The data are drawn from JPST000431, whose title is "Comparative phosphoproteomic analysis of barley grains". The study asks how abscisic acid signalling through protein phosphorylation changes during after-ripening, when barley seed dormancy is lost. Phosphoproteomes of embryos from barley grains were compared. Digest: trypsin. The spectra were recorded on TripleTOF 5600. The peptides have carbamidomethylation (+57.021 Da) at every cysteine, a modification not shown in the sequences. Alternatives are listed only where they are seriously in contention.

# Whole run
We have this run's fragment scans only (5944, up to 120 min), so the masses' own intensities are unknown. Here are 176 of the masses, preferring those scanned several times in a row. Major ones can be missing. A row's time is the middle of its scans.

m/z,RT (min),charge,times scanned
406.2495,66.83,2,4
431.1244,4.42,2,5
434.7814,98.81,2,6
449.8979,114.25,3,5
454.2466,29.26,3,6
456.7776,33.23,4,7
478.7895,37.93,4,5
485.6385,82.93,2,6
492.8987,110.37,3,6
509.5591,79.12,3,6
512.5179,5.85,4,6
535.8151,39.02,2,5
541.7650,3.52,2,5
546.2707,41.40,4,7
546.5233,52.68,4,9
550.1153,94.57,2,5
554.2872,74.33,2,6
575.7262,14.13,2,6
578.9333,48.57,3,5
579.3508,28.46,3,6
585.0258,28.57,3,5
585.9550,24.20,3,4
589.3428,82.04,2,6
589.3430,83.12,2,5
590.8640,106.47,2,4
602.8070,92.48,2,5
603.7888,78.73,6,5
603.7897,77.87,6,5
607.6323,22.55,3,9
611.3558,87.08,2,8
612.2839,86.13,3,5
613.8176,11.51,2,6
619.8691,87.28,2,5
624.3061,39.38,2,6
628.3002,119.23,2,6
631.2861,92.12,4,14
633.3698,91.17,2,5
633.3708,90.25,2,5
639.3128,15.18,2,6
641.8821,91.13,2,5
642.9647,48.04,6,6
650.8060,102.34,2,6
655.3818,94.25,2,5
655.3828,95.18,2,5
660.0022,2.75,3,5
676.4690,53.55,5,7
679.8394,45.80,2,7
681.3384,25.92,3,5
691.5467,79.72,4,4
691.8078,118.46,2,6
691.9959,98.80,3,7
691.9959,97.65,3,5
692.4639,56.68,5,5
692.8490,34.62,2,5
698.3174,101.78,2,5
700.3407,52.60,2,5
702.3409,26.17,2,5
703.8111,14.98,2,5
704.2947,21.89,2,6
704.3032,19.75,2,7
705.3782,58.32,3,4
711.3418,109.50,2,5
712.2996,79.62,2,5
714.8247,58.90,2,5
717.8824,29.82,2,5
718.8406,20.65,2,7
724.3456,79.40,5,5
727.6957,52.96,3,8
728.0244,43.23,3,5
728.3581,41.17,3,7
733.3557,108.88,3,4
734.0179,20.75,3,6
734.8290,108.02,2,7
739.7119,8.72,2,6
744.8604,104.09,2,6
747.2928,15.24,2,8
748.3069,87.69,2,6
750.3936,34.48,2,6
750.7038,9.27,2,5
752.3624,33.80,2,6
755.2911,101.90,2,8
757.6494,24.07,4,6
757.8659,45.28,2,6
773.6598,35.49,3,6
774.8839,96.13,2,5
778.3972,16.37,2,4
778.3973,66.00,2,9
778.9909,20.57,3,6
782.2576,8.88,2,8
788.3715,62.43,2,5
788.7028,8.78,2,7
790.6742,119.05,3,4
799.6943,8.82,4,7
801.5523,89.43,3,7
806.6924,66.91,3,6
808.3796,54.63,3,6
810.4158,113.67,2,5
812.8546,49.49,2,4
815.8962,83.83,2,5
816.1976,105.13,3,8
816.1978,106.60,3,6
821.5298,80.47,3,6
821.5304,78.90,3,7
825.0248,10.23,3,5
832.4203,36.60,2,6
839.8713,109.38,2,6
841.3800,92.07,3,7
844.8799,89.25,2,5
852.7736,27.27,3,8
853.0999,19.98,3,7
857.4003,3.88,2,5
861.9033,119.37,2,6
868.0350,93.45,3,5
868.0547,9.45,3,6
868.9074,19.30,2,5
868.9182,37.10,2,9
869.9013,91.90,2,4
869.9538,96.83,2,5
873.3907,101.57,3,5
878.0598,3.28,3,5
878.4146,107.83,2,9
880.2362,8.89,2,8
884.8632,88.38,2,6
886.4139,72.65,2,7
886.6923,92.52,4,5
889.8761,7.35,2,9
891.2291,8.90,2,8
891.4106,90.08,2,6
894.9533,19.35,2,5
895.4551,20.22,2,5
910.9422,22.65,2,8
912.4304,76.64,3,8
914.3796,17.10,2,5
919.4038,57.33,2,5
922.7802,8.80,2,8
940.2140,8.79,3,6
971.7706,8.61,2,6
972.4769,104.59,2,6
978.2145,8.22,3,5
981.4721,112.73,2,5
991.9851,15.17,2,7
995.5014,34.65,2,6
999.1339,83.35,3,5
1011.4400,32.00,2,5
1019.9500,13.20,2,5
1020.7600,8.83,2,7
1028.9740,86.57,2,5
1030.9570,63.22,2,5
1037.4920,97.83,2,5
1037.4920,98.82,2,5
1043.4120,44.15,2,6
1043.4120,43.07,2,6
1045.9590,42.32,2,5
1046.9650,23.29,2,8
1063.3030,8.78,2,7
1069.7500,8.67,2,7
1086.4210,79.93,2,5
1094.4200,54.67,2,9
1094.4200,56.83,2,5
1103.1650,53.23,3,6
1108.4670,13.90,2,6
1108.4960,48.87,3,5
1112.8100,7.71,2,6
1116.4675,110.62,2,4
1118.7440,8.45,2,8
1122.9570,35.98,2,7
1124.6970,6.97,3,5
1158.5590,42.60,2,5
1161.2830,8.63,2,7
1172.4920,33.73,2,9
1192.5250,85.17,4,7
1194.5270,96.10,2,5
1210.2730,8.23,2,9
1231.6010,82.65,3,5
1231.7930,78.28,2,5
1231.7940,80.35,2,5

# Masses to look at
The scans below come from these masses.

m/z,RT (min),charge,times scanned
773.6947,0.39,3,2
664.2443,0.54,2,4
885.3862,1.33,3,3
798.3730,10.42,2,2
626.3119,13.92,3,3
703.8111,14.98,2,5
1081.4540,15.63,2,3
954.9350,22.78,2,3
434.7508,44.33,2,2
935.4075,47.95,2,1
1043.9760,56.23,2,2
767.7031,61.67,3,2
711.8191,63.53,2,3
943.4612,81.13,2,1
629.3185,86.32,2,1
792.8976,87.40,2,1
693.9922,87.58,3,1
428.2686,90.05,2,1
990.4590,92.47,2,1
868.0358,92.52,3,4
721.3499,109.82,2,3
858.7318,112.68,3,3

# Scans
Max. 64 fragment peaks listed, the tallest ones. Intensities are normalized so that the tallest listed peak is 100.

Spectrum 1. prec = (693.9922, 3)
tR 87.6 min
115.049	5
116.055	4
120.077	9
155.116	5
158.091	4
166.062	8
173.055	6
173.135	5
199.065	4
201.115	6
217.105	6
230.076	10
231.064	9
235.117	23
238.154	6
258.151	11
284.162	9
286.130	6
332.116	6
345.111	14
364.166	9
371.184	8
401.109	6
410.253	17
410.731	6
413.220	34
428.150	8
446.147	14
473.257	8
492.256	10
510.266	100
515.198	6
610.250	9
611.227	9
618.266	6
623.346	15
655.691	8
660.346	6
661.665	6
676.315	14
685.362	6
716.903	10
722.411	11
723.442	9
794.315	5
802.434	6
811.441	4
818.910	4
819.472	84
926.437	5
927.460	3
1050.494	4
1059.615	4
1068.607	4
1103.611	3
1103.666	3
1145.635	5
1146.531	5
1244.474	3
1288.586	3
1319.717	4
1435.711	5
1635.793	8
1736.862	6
Ions assigned:
mz,ion
510.27,y4
819.47,y7
413.22,y3
235.12,internal PH
623.35,y5
446.15,b5
722.41,y6
492.26,y4-H2O
230.08,b3
120.08,immonium F
173.06,internal GD
802.43,y7-NH3
115.05,b2
1103.61,y10-NH3
Call: GGDDTSIFS(ph)TSLPVLPHEK
ID confidence: less likely, 35%
Also possible: GGDDTSIFSTS(ph)LPVLPHEK (less likely, 25%); GGDDTSIFST(ph)SLPVLPHEK (less likely, 20%); GGDDTS(ph)IFSTSLPVLPHEK (less likely, 10%)
These differ only in where the modification sits.

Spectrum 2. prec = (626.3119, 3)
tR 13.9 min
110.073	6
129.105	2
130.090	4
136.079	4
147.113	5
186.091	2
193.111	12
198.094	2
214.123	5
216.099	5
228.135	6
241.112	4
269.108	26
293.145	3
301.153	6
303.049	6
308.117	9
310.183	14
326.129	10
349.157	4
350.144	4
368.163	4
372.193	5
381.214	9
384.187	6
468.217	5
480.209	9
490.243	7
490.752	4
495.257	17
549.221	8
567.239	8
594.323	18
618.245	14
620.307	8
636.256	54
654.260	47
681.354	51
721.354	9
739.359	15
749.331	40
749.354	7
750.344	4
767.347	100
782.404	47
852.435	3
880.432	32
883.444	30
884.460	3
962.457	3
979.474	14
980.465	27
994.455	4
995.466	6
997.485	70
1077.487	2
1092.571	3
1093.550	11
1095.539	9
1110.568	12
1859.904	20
Ions assigned:
mz,ion
767.35,b8
997.49,y9
636.26,b7-H2O
681.35,y6
654.26,b7
782.40,y7
749.33,b8-H2O
880.43,b9
883.44,y8
980.47,y9-NH3
269.11,b2
594.32,y5
495.26,y4
739.36,a8
979.47,y9-H2O
1110.57,y10
1093.55,y10-NH3
326.13,b3
480.21,b5
308.12,b3-H2O
381.21,y3
1095.54,b11
549.22,b6-H2O
620.31,precursor-H2O^3+
567.24,b6
490.24,y9-H2O^2+
228.14,internal IN
110.07,immonium H
301.15,internal SVN
216.10,internal NT
147.11,y1
241.11,a2
293.15,y2-NH3
852.44,a9
1092.57,y10-H2O
Call: HMGPGSSIINTTSVNAYK
ID confidence: almost certain, 99%
Also possible: n/a

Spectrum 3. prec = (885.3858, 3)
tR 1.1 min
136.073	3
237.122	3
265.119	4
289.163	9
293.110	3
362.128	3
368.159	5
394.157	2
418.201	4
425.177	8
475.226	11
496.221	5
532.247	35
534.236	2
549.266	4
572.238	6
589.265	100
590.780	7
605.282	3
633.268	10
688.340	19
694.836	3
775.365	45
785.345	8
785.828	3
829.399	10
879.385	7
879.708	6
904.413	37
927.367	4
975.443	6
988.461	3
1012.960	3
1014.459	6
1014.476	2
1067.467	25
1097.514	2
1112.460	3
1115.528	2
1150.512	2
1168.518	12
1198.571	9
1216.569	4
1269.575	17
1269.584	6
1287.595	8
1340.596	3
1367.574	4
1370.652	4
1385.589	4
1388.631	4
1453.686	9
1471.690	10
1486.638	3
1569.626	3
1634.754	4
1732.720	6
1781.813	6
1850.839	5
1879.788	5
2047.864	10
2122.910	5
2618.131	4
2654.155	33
Ions assigned:
mz,ion
589.27,y6
775.37,y8
904.41,y9
532.25,y5
2654.16,precursor
1067.47,y10
688.34,y7
1269.58,y12
1168.52,y11
475.23,y4
829.40,b9-H3PO4
2047.86,b20-H2O
633.27,b7-H3PO4
289.16,y2
1287.60,b14-H3PO4
785.35,b16-H2O^2+
425.18,b5-H3PO4
879.39,precursor-H2O^3+
1732.72,b17-H2O
879.71,precursor-NH3^3+
1781.81,b18-H3PO4
572.24,y6-NH3
368.16,b4-H3PO4
496.22,b6-H3PO4
1879.79,b18
2122.91,b21
1385.59,b14
418.20,y3
1367.57,b14-H2O
1388.63,b15-H3PO4
1216.57,b13-H3PO4
265.12,internal TY
927.37,b9
237.12,internal TY-CO
1112.46,b11
1486.64,b15
785.83,b16-NH3^2+
1012.96,b21-H3PO4^2+
694.84,b15-H3PO4^2+
1340.60,y13
534.24,y10^2+
1014.48,b11-H3PO4
1150.51,y11-H2O
1115.53,b12-H3PO4
Call: (ac)-S(ph)GAQGAHPVGQTTATTYESVGGGENR
ID confidence: almost certain, 99%
Also possible: n/a

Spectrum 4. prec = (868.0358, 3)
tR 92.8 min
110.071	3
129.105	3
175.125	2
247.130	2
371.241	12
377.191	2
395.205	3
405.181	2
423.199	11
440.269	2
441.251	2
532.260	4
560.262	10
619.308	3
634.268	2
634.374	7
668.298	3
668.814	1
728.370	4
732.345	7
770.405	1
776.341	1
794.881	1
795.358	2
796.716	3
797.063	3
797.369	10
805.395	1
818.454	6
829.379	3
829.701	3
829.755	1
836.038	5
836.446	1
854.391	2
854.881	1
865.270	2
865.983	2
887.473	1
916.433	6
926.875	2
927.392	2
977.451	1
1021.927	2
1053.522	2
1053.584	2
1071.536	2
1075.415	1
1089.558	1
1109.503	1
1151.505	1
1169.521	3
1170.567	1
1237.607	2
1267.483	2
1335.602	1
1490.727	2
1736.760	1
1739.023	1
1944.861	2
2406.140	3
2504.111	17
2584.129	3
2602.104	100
Ions assigned: none
Call: unassigned

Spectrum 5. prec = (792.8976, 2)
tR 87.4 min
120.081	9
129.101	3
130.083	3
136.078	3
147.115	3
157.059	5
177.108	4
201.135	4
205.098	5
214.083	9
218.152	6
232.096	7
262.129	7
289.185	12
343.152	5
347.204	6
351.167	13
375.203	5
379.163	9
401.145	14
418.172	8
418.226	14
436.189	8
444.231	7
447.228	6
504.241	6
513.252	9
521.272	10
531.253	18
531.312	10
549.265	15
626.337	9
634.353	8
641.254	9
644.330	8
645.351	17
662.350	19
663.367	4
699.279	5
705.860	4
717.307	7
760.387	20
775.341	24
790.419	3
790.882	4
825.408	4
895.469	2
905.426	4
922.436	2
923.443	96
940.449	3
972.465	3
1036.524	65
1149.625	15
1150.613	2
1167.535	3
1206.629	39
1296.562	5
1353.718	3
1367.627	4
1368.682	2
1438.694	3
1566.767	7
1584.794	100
Ions assigned:
mz,ion
1584.79,precursor
923.44,y8
1036.52,y9
1206.63,y11
760.39,y7
662.35,b7
531.25,b6-H2O
645.35,y6
1149.63,y10
549.27,b6
418.23,y4
351.17,a4
289.19,y3
531.31,y5
521.27,a6
120.08,immonium F
214.08,b3-H2O
379.16,b4
634.35,a7
644.33,b7-H2O
436.19,b5
418.17,b5-H2O
232.10,b3
218.15,y2
375.20,internal GFGL
157.06,b2-H2O
205.10,internal GF
825.41,b8
705.86,y13^2+
1367.63,b13
905.43,y8-H2O
129.10,y1-H2O
136.08,immonium Y
147.12,y1
940.45,b9
1353.72,y12
1438.69,b14
922.44,b9-H2O
Call: SSGFGLIYDNLEAAK
ID confidence: almost certain, 99%
Also possible: n/a

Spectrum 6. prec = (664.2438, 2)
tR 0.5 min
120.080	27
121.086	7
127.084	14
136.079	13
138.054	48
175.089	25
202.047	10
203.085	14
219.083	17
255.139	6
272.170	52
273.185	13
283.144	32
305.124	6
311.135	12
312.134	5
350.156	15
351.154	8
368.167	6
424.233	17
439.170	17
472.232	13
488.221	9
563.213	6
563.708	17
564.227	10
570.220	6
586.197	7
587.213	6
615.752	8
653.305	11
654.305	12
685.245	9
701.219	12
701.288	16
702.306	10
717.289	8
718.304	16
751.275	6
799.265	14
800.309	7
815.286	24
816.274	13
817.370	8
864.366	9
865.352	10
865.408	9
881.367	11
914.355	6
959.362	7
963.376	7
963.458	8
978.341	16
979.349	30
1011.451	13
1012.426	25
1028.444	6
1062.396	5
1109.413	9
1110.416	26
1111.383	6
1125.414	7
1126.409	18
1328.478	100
Ions assigned:
mz,ion
272.17,y2
120.08,immonium F
175.09,a2
815.29,y6
439.17,y3
978.34,y7
350.16,b3
203.09,b2
701.22,y5
488.22,y4-H3PO4
717.29,y6-H3PO4
1125.41,y8
121.09,immonium F iso1
586.20,y4
751.28,y6-CH4SO
563.21,y8^2+
Call: AMFYNDM(ox)S(ph)PR
ID confidence: highly likely, 90%
Also possible: AM(ox)FYNDMS(ph)PR (less likely, 10%)
These differ only in where the modification sits.

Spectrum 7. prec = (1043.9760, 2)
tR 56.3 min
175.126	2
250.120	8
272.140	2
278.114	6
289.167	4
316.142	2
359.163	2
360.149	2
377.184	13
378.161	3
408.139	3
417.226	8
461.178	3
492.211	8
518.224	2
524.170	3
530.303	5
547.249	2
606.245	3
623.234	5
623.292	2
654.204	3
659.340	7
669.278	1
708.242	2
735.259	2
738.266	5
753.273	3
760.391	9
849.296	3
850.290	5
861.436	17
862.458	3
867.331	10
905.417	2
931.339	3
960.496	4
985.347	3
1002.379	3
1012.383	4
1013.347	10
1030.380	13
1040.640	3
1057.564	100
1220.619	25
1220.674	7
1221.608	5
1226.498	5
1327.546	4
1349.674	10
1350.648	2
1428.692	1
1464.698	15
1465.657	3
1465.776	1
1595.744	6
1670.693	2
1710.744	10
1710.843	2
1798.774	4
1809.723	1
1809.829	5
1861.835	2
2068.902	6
Ions assigned:
mz,ion
1057.56,y9
1220.62,y10
861.44,y7
1464.70,y12
1030.38,b8
377.18,b3
1710.74,y14
867.33,b7
1349.67,y11
1013.35,b8-NH3
760.39,y6
492.21,b4
250.12,a2
417.23,y3
659.34,y5
278.11,b2
1595.74,y13
850.29,b7-NH3
1809.83,y15
738.27,b6
530.30,y4
1226.50,b10
960.50,y8
1327.55,b11
289.17,y2
1798.77,b15
1012.38,b8-H2O
408.14,internal DEY
849.30,b7-H2O
1002.38,a8
905.42,y15^2+
272.14,y2-NH3
360.15,b3-NH3
1670.69,b14
Call: NYVDMDEYPVTTELQNR
ID confidence: almost certain, 99%
Also possible: n/a

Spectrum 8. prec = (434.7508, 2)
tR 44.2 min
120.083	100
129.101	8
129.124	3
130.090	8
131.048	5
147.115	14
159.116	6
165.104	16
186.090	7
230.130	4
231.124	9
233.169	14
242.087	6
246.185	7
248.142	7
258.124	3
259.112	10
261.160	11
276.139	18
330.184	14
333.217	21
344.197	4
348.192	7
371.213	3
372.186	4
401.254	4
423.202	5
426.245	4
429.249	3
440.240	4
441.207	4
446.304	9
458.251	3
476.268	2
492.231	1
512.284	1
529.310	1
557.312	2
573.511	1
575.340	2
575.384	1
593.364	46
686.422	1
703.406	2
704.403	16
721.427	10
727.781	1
Ions assigned:
mz,ion
120.08,immonium F
593.36,y5
333.22,y3
276.14,b2
704.40,y6-NH3
147.12,y1
233.17,internal FL-CO
261.16,internal FL
259.11,b2-NH3
721.43,y6
446.30,y4
130.09,y1-NH3
248.14,a2
246.19,y2
423.20,b3
426.25,precursor-NH3^2+
258.12,b2-H2O
Call: FQFLSVK
ID confidence: almost certain, 99%
Also possible: n/a

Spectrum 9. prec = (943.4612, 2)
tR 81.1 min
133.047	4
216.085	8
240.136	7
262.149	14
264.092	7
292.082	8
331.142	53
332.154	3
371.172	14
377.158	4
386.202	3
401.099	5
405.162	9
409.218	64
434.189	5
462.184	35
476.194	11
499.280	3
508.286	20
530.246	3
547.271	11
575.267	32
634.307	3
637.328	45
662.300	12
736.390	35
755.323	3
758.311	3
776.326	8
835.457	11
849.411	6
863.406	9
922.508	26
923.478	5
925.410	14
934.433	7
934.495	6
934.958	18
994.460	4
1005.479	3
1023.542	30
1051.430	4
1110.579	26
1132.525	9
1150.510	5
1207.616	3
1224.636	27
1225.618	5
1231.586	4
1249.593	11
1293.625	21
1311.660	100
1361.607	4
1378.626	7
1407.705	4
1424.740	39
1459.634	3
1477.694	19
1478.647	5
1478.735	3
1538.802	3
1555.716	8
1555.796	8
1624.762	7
Ions assigned:
mz,ion
1311.66,y12
409.22,y3
331.14,b3
637.33,y5
1424.74,y13
736.39,y6
462.18,b4
575.27,b5
1023.54,y9
1224.64,y11
922.51,y8
1110.58,y10
1293.63,y12-H2O
508.29,y4
1477.69,b14
934.96,precursor-NH3^2+
262.15,y2
662.30,b6
1249.59,b12
835.46,y7
547.27,y10-NH3^2+
405.16,internal CMI
1132.53,b11-H2O
1555.80,y14
1378.63,b13
1624.76,b15
849.41,y15-H2O^2+
1150.51,b11
434.19,a4
1407.71,y13-NH3
1361.61,b13-NH3
1231.59,b12-H2O
634.31,a6
1207.62,y11-NH3
Call: AVCMISNSTSVVEVFSR
ID confidence: almost certain, 99%
Also possible: n/a

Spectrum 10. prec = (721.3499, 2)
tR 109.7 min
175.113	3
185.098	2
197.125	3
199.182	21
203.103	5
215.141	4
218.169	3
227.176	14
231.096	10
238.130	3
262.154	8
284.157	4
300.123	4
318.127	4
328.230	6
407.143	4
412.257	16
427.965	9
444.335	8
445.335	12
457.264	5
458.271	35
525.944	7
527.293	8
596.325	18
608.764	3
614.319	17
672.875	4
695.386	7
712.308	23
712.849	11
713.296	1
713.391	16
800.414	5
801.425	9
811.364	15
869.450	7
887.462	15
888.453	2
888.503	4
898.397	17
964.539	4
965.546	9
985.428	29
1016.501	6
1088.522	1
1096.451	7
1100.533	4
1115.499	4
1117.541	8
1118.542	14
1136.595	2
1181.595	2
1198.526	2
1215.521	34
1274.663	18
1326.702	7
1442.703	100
Ions assigned:
mz,ion
458.27,y4
1215.52,y11
985.43,y9
712.31,y6
199.18,a2
898.40,y8
614.32,y6-H3PO4
713.39,y7-H3PO4
887.46,y9-H3PO4
811.36,y7
227.18,b2
712.85,precursor-NH3^2+
231.10,internal TE
1117.54,y11-H3PO4
527.29,y5-H3PO4
262.15,y2
1096.45,y10-H2O
328.23,b3
1016.50,y10-H3PO4
203.10,internal TE-CO
800.41,y8-H3PO4
457.26,b4
318.13,internal TES
Call: LITESSVSS(ph)PVSR
ID confidence: almost certain, 98%
Also possible: n/a

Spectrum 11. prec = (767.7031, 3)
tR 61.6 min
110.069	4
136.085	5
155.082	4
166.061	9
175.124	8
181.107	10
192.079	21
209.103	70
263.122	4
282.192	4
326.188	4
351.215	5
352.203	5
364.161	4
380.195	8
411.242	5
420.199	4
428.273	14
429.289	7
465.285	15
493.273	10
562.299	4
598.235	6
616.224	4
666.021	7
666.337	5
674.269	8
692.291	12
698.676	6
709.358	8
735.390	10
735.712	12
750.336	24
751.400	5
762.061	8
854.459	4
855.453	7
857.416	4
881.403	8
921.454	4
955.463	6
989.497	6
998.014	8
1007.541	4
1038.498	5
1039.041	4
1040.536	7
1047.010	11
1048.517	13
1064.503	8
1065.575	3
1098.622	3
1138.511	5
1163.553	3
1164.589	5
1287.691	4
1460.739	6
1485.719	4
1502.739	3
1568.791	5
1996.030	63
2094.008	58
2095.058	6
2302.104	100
Ions assigned:
mz,ion
209.10,b2
428.27,y3
1047.01,y19^2+
181.11,a2
493.27,internal PGGPAL
380.20,internal PGGPA
881.40,y7
1064.50,b11
998.01,y19-H3PO4^2+
1040.54,y9-H3PO4
1138.51,y9
666.34,b13-H2O^2+
1038.50,y19-NH3^2+
411.24,y3-NH3
854.46,y8-H3PO4
857.42,y14^2+
110.07,immonium H
420.20,b5
1502.74,y13-H3PO4
Call: AHPGGPALSEFVWATGNT(ph)PRR
ID confidence: more likely than not, 80%
Also possible: AHPGGPALSEFVWAT(ph)GNTPRR (less likely, 10%)
These differ only in where the modification sits.

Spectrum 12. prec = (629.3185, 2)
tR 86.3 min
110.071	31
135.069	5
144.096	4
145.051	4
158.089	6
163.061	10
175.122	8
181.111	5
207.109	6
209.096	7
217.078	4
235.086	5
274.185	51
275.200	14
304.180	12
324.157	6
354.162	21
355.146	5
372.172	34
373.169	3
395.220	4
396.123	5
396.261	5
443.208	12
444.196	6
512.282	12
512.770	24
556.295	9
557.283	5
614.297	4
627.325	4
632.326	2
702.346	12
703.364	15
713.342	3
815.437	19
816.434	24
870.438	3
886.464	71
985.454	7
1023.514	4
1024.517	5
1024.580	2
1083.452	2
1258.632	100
Ions assigned:
mz,ion
886.46,y8
274.19,y2
372.17,b3
110.07,immonium H
354.16,b3-H2O
815.44,y7
443.21,b4
702.35,y6
556.30,b5
175.12,y1
207.11,a2
627.33,b6
614.30,y5-NH3
1023.51,y9
Call: SFHALANQDVR
ID confidence: almost certain, 99%
Also possible: n/a

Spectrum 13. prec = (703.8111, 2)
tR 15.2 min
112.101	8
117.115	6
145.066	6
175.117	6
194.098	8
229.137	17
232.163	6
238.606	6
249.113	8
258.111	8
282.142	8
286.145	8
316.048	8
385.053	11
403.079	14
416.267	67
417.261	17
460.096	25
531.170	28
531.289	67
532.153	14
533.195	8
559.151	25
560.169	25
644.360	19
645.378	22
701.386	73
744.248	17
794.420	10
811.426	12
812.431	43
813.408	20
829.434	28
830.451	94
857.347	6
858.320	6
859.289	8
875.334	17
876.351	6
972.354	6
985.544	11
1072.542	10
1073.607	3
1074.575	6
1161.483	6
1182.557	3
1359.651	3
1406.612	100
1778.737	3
Ions assigned: none
Call: no confident match

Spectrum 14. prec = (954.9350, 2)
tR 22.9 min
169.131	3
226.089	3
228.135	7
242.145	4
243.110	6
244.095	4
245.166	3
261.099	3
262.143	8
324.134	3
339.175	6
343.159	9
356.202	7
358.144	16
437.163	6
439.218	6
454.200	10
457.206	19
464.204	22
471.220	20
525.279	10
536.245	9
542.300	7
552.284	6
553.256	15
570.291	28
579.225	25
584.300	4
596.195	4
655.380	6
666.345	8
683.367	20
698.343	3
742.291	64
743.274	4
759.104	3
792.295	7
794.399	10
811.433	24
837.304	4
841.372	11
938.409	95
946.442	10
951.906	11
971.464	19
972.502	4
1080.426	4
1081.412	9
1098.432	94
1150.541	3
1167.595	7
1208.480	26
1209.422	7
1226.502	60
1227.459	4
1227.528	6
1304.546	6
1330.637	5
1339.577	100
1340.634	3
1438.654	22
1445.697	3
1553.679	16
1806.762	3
Ions assigned:
mz,ion
1339.58,y11
938.41,y8
1098.43,y9
742.29,y6
1226.50,y10
570.29,b5
1208.48,y10-H2O
579.23,y5
811.43,b7
464.20,y4
1438.65,y12
683.37,b6
471.22,b4
971.46,b8
457.21,internal NQDV
1553.68,y13
553.26,b5-NH3
841.37,y7
794.40,b7-NH3
454.20,b4-NH3
343.16,internal QDV
1081.41,y9-NH3
262.14,y2
666.35,b6-NH3
228.14,b2
1167.60,b10
655.38,a6
243.11,internal NQ
552.28,b5-H2O
1330.64,b11
244.10,internal QD
1080.43,y9-H2O
1150.54,b10-NH3
1445.70,b12
Call: LNQDVLQCPVYDSDDK
ID confidence: almost certain, 99%
Also possible: n/a

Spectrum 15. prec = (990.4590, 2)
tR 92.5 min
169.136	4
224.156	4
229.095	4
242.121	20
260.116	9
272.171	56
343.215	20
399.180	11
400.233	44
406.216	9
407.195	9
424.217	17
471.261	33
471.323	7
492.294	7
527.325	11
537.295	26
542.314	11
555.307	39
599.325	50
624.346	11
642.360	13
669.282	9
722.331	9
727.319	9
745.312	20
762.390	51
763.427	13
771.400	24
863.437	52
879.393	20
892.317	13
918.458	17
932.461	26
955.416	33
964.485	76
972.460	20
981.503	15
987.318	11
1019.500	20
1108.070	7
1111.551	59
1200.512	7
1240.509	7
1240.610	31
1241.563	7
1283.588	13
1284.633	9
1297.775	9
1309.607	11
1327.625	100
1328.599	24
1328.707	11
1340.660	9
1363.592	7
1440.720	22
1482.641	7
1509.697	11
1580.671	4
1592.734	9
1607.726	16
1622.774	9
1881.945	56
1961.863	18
Ions assigned:
mz,ion
1327.63,y13
964.49,y10
1111.55,y11
272.17,y2
863.44,y9
762.39,y8
599.33,y7
400.23,y4
555.31,b6-H3PO4
471.26,y5
1240.61,y12
771.40,b8-H3PO4
1440.72,y14
343.22,y3
1019.50,b10-H3PO4
918.46,b9-H3PO4
1607.73,y15
542.31,y6
1309.61,y13-H2O
1340.66,b13-H3PO4
1200.51,b11-H2O
1363.59,b12-H2O
1580.67,b15
Call: GTTLS(ph)LSEFTTYGAAGAPR
ID confidence: more likely than not, 75%
Also possible: GTT(ph)LSLSEFTTYGAAGAPR (less likely, 20%)
These differ only in where the modification sits.

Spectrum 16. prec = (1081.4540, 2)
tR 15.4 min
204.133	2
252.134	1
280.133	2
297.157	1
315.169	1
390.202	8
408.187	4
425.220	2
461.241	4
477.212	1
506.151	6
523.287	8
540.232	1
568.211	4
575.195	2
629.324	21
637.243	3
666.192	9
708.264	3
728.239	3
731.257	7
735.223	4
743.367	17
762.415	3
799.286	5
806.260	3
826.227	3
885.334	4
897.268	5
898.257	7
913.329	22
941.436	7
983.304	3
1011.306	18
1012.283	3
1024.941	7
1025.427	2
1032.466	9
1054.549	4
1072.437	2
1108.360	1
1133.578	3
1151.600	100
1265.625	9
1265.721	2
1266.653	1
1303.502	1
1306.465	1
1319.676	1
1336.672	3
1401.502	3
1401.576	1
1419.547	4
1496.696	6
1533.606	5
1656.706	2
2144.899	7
Ions assigned:
mz,ion
1151.60,y12
913.33,b8-H3PO4
629.32,y7
1011.31,b8
743.37,y8
1265.63,y13
1032.47,precursor-H3PO4^2+
666.19,b5
390.20,y4
523.29,internal PPTLN
1024.94,y19^2+
941.44,y18^2+
731.26,internal PQCCAN
506.15,internal CCAN
1496.70,y15
799.29,b7-H3PO4
1533.61,b13
897.27,b7
1054.55,y11
408.19,b4-H3PO4
461.24,y5
568.21,b5-H3PO4
1419.55,b12
983.30,a8
1133.58,y12-H2O
1336.67,y14
826.23,b6
728.24,b6-H3PO4
280.13,b3-H3PO4
1072.44,precursor-H2O^2+
204.13,y2
297.16,internal PAAG
315.17,y3-H2O
1306.47,b11
1108.36,b9
1319.68,y14-NH3
Call: (ac)-AS(ph)PQCCANPPTLNPAAGEGK
ID confidence: almost certain, 99%
Also possible: n/a

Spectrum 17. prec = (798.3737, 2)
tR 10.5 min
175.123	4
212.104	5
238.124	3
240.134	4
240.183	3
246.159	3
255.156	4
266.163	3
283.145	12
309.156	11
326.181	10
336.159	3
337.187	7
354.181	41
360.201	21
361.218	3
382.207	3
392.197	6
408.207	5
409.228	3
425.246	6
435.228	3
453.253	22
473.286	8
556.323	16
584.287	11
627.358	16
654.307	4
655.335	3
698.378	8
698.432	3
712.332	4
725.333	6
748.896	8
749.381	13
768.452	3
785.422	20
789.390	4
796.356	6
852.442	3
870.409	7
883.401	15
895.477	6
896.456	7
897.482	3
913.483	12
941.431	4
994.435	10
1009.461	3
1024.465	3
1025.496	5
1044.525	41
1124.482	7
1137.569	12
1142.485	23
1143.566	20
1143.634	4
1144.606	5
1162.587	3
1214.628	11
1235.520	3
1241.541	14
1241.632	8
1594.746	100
Ions assigned:
mz,ion
1594.75,precursor
360.20,y3
556.32,y5-H3PO4
1137.57,b10-H3PO4
748.90,precursor-H3PO4^2+
473.29,y4
654.31,y5
Call: EQEMRPAVT(ph)LQGR with an M+1 precursor
ID confidence: less likely, 15%
Also possible: NPLCGLSGAT(ph)IWAR (less likely, 10%); NPLCGLS(ph)GATIWAR (less likely, 5%); none of these (more likely than not, 70%)

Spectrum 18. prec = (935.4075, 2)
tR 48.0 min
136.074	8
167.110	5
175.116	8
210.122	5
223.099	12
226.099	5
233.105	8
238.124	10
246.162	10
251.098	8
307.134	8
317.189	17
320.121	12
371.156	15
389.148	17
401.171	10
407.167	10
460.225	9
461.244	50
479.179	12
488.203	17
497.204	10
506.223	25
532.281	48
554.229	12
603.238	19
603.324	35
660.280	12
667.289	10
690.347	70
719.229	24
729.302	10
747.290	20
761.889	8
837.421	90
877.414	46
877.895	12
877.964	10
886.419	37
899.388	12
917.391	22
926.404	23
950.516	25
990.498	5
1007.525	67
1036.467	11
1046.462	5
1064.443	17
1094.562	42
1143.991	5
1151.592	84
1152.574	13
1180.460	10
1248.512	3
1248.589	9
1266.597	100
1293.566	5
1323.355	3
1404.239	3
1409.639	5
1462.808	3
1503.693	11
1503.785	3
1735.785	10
Ions assigned:
mz,ion
1266.60,y14
837.42,y9
1151.59,y13
690.35,y8
1007.53,y11
461.24,y5
532.28,y6
1094.56,y12
886.42,precursor-H3PO4^2+
603.32,y7
950.52,y10
506.22,b5-H3PO4
719.23,b6
926.40,precursor-H2O^2+
317.19,y3
320.12,b3-H3PO4
1180.46,b11
1248.59,y14-H2O
136.07,immonium Y
175.12,y1
251.10,b2
990.50,y11-NH3
Call: YSS(ph)SVDGSGLFSAAGSAAR
ID confidence: about even, 50%
Also possible: YSSS(ph)VDGSGLFSAAGSAAR (about even, 40%); YS(ph)SSVDGSGLFSAAGSAAR (less likely, 5%)
These differ only in where the modification sits.

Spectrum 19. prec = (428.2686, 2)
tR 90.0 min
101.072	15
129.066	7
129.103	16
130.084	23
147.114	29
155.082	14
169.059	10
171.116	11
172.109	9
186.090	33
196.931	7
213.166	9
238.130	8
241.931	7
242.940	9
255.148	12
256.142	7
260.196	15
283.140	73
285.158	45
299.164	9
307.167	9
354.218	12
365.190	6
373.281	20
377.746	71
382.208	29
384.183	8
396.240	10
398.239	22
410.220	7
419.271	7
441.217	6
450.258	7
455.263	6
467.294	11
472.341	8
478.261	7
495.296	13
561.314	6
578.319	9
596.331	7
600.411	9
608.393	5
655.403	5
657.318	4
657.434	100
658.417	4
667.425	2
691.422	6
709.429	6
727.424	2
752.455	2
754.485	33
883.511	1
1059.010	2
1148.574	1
Ions assigned:
mz,ion
657.43,y6
283.14,internal PGQ
377.75,y7^2+
285.16,internal GQV
754.49,y7
147.11,y1
382.21,internal PGQV
130.08,y1-NH3
398.24,internal GQVL
373.28,y3
129.10,y1-H2O
260.20,y2
101.07,immonium Q
155.08,internal PG
495.30,internal PGQVL
171.12,a2
578.32,b6-H2O
600.41,y5
384.18,b4
472.34,y4
419.27,precursor-H2O^2+
596.33,b6
691.42,b7-H2O
709.43,b7
Call: TPGQVLIK
ID confidence: almost certain, 99%
Also possible: n/a

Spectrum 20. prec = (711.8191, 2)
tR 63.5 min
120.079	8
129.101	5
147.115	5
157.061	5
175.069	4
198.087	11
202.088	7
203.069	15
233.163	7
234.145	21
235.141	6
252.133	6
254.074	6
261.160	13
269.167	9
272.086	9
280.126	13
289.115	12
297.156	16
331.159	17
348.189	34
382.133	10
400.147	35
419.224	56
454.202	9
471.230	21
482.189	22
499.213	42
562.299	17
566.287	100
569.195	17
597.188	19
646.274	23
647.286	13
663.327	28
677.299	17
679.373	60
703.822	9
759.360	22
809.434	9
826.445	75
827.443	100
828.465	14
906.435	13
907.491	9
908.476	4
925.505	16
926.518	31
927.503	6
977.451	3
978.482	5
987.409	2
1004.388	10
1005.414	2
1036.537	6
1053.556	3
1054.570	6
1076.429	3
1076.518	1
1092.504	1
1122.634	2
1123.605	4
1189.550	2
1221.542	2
Ions assigned:
mz,ion
566.29,y5
826.45,y7
679.37,y6
419.22,y4
499.21,b5-H3PO4
400.15,b4-H3PO4
348.19,y3
646.27,b6-H3PO4
759.36,b7-H3PO4
234.15,y2
597.19,b5
331.16,y3-NH3
569.20,a5
925.51,y8
203.07,b2
261.16,internal FL
906.44,b8-H3PO4
272.09,b3-H3PO4
809.43,y7-NH3
907.49,y8-H2O
120.08,immonium F
233.16,internal FL-CO
1036.54,y9-NH3
129.10,y1-H2O
147.12,y1
175.07,a2
908.48,y8-NH3
1053.56,y9
Call: SDS(ph)QVFLFANSK
ID confidence: highly likely, 90%
Also possible: S(ph)DSQVFLFANSK (less likely, 10%)
These differ only in where the modification sits.

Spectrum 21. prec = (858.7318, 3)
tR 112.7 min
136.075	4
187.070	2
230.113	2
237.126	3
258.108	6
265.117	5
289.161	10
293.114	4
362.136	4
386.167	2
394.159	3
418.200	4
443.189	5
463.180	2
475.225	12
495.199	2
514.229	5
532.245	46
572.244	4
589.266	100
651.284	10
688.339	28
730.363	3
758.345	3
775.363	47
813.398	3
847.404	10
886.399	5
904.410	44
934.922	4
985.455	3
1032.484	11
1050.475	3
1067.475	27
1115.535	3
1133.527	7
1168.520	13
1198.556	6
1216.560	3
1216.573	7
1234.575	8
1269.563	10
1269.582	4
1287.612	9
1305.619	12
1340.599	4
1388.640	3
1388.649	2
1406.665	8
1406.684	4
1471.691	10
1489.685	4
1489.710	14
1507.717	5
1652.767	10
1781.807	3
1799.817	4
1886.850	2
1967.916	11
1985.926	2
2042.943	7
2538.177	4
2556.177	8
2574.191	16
Compared with scan 3, this peptide measures about 79.96 Da lighter. Shared peaks include scan 3's y5, y6, y7, y8, y10, y11, y12 and y13. Shifted by that mass: that scan's b9 to 847.40, b11 to 1032.48, b14 to 1305.62, b15 to 1406.67, b18 to 1799.82.
Ions assigned:
mz,ion
589.27,y6
775.36,y8
532.25,y5
904.41,b10
688.34,y7
1067.48,y10
2574.19,precursor
1489.71,b16-H2O
1168.52,y11
475.23,y4
1305.62,b14
1032.48,b11
1967.92,b20-H2O
289.16,y2
1269.56,y12
651.28,b7
847.40,b9
1652.77,b17-H2O
1287.61,b14-H2O
1406.67,b15
1234.58,b13
1133.53,b12
1216.57,b13-H2O
2042.94,b21
258.11,b3
886.40,b10-H2O
443.19,b5
514.23,b6
1507.72,b16
265.12,internal TY
572.24,y6-NH3
1340.60,y13
1799.82,b18
418.20,y3
293.11,internal YE
934.92,b19-H2O^2+
136.08,immonium Y
758.35,y8-NH3
1115.54,b12-H2O
1050.48,b22^2+
1781.81,b18-H2O
394.16,internal TYE
1886.85,b19
187.07,b2
1985.93,b20
230.11,a3
386.17,b4
1388.65,b15-H2O
Call: (ac)-SGAQGAHPVGQTTATTYESVGGGENR
ID confidence: almost certain, 99%
Also possible: n/a

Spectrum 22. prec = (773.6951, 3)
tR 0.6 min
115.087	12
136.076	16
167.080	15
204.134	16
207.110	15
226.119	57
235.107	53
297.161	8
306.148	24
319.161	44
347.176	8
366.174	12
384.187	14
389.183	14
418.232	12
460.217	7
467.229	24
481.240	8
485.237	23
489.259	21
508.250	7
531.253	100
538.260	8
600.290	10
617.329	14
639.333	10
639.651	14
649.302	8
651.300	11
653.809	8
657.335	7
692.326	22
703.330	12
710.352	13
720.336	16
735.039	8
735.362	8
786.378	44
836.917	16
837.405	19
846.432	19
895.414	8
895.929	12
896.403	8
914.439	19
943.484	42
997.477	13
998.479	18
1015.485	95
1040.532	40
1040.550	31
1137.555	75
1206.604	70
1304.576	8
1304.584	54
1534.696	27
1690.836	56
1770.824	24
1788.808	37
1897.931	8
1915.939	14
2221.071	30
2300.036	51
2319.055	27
Ions assigned:
mz,ion
531.25,b5
1015.49,b11
1206.60,y12-H3PO4
226.12,internal PQ
1690.84,y18-H3PO4
1304.58,y12
235.11,b2
786.38,b8
319.16,y3
943.48,y9
1040.53,y10
1788.81,y18
2319.06,precursor
306.15,b3
1770.82,y18-H2O
485.24,internal PGTGAT
489.26,y5
914.44,b10
846.43,y8
998.48,y20-H2O^2+
204.13,y2
136.08,immonium Y
207.11,a2
1915.94,y20-H3PO4
384.19,internal QPGT
617.33,y6
997.48,b11-H2O
703.33,y13^2+
418.23,y4
600.29,y6-NH3
481.24,internal PQPGT
538.26,internal PQPGTG
Call: YAAPQPGTGATPS(ph)PPTQQAVDGK
ID confidence: almost certain, 99%
Also possible: n/a

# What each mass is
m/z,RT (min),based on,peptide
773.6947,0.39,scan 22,YAAPQPGTGATPS(ph)PPTQQAVDGK
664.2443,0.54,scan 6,AMFYNDM(ox)S(ph)PR (site uncertain)
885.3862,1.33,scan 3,(ac)-S(ph)GAQGAHPVGQTTATTYESVGGGENR
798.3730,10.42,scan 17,EQEMRPAVT(ph)LQGR with an M+1 precursor (only a guess)
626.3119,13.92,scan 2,HMGPGSSIINTTSVNAYK
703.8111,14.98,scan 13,not assigned
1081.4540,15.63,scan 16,(ac)-AS(ph)PQCCANPPTLNPAAGEGK
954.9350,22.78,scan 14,LNQDVLQCPVYDSDDK
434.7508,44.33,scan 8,FQFLSVK
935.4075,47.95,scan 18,YSS(ph)SVDGSGLFSAAGSAAR (site uncertain)
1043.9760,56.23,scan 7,NYVDMDEYPVTTELQNR
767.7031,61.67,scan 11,AHPGGPALSEFVWATGNT(ph)PRR (site uncertain)
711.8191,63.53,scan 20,SDS(ph)QVFLFANSK (site uncertain)
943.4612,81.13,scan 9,AVCMISNSTSVVEVFSR
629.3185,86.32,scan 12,SFHALANQDVR
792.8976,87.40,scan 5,SSGFGLIYDNLEAAK
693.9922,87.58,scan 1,GGDDTSIFS(ph)TSLPVLPHEK (site uncertain)
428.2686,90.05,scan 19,TPGQVLIK
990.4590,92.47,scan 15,GTTLS(ph)LSEFTTYGAAGAPR (site uncertain)
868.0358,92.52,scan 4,not assigned
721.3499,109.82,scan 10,LITESSVSS(ph)PVSR
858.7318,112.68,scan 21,(ac)-SGAQGAHPVGQTTATTYESVGGGENR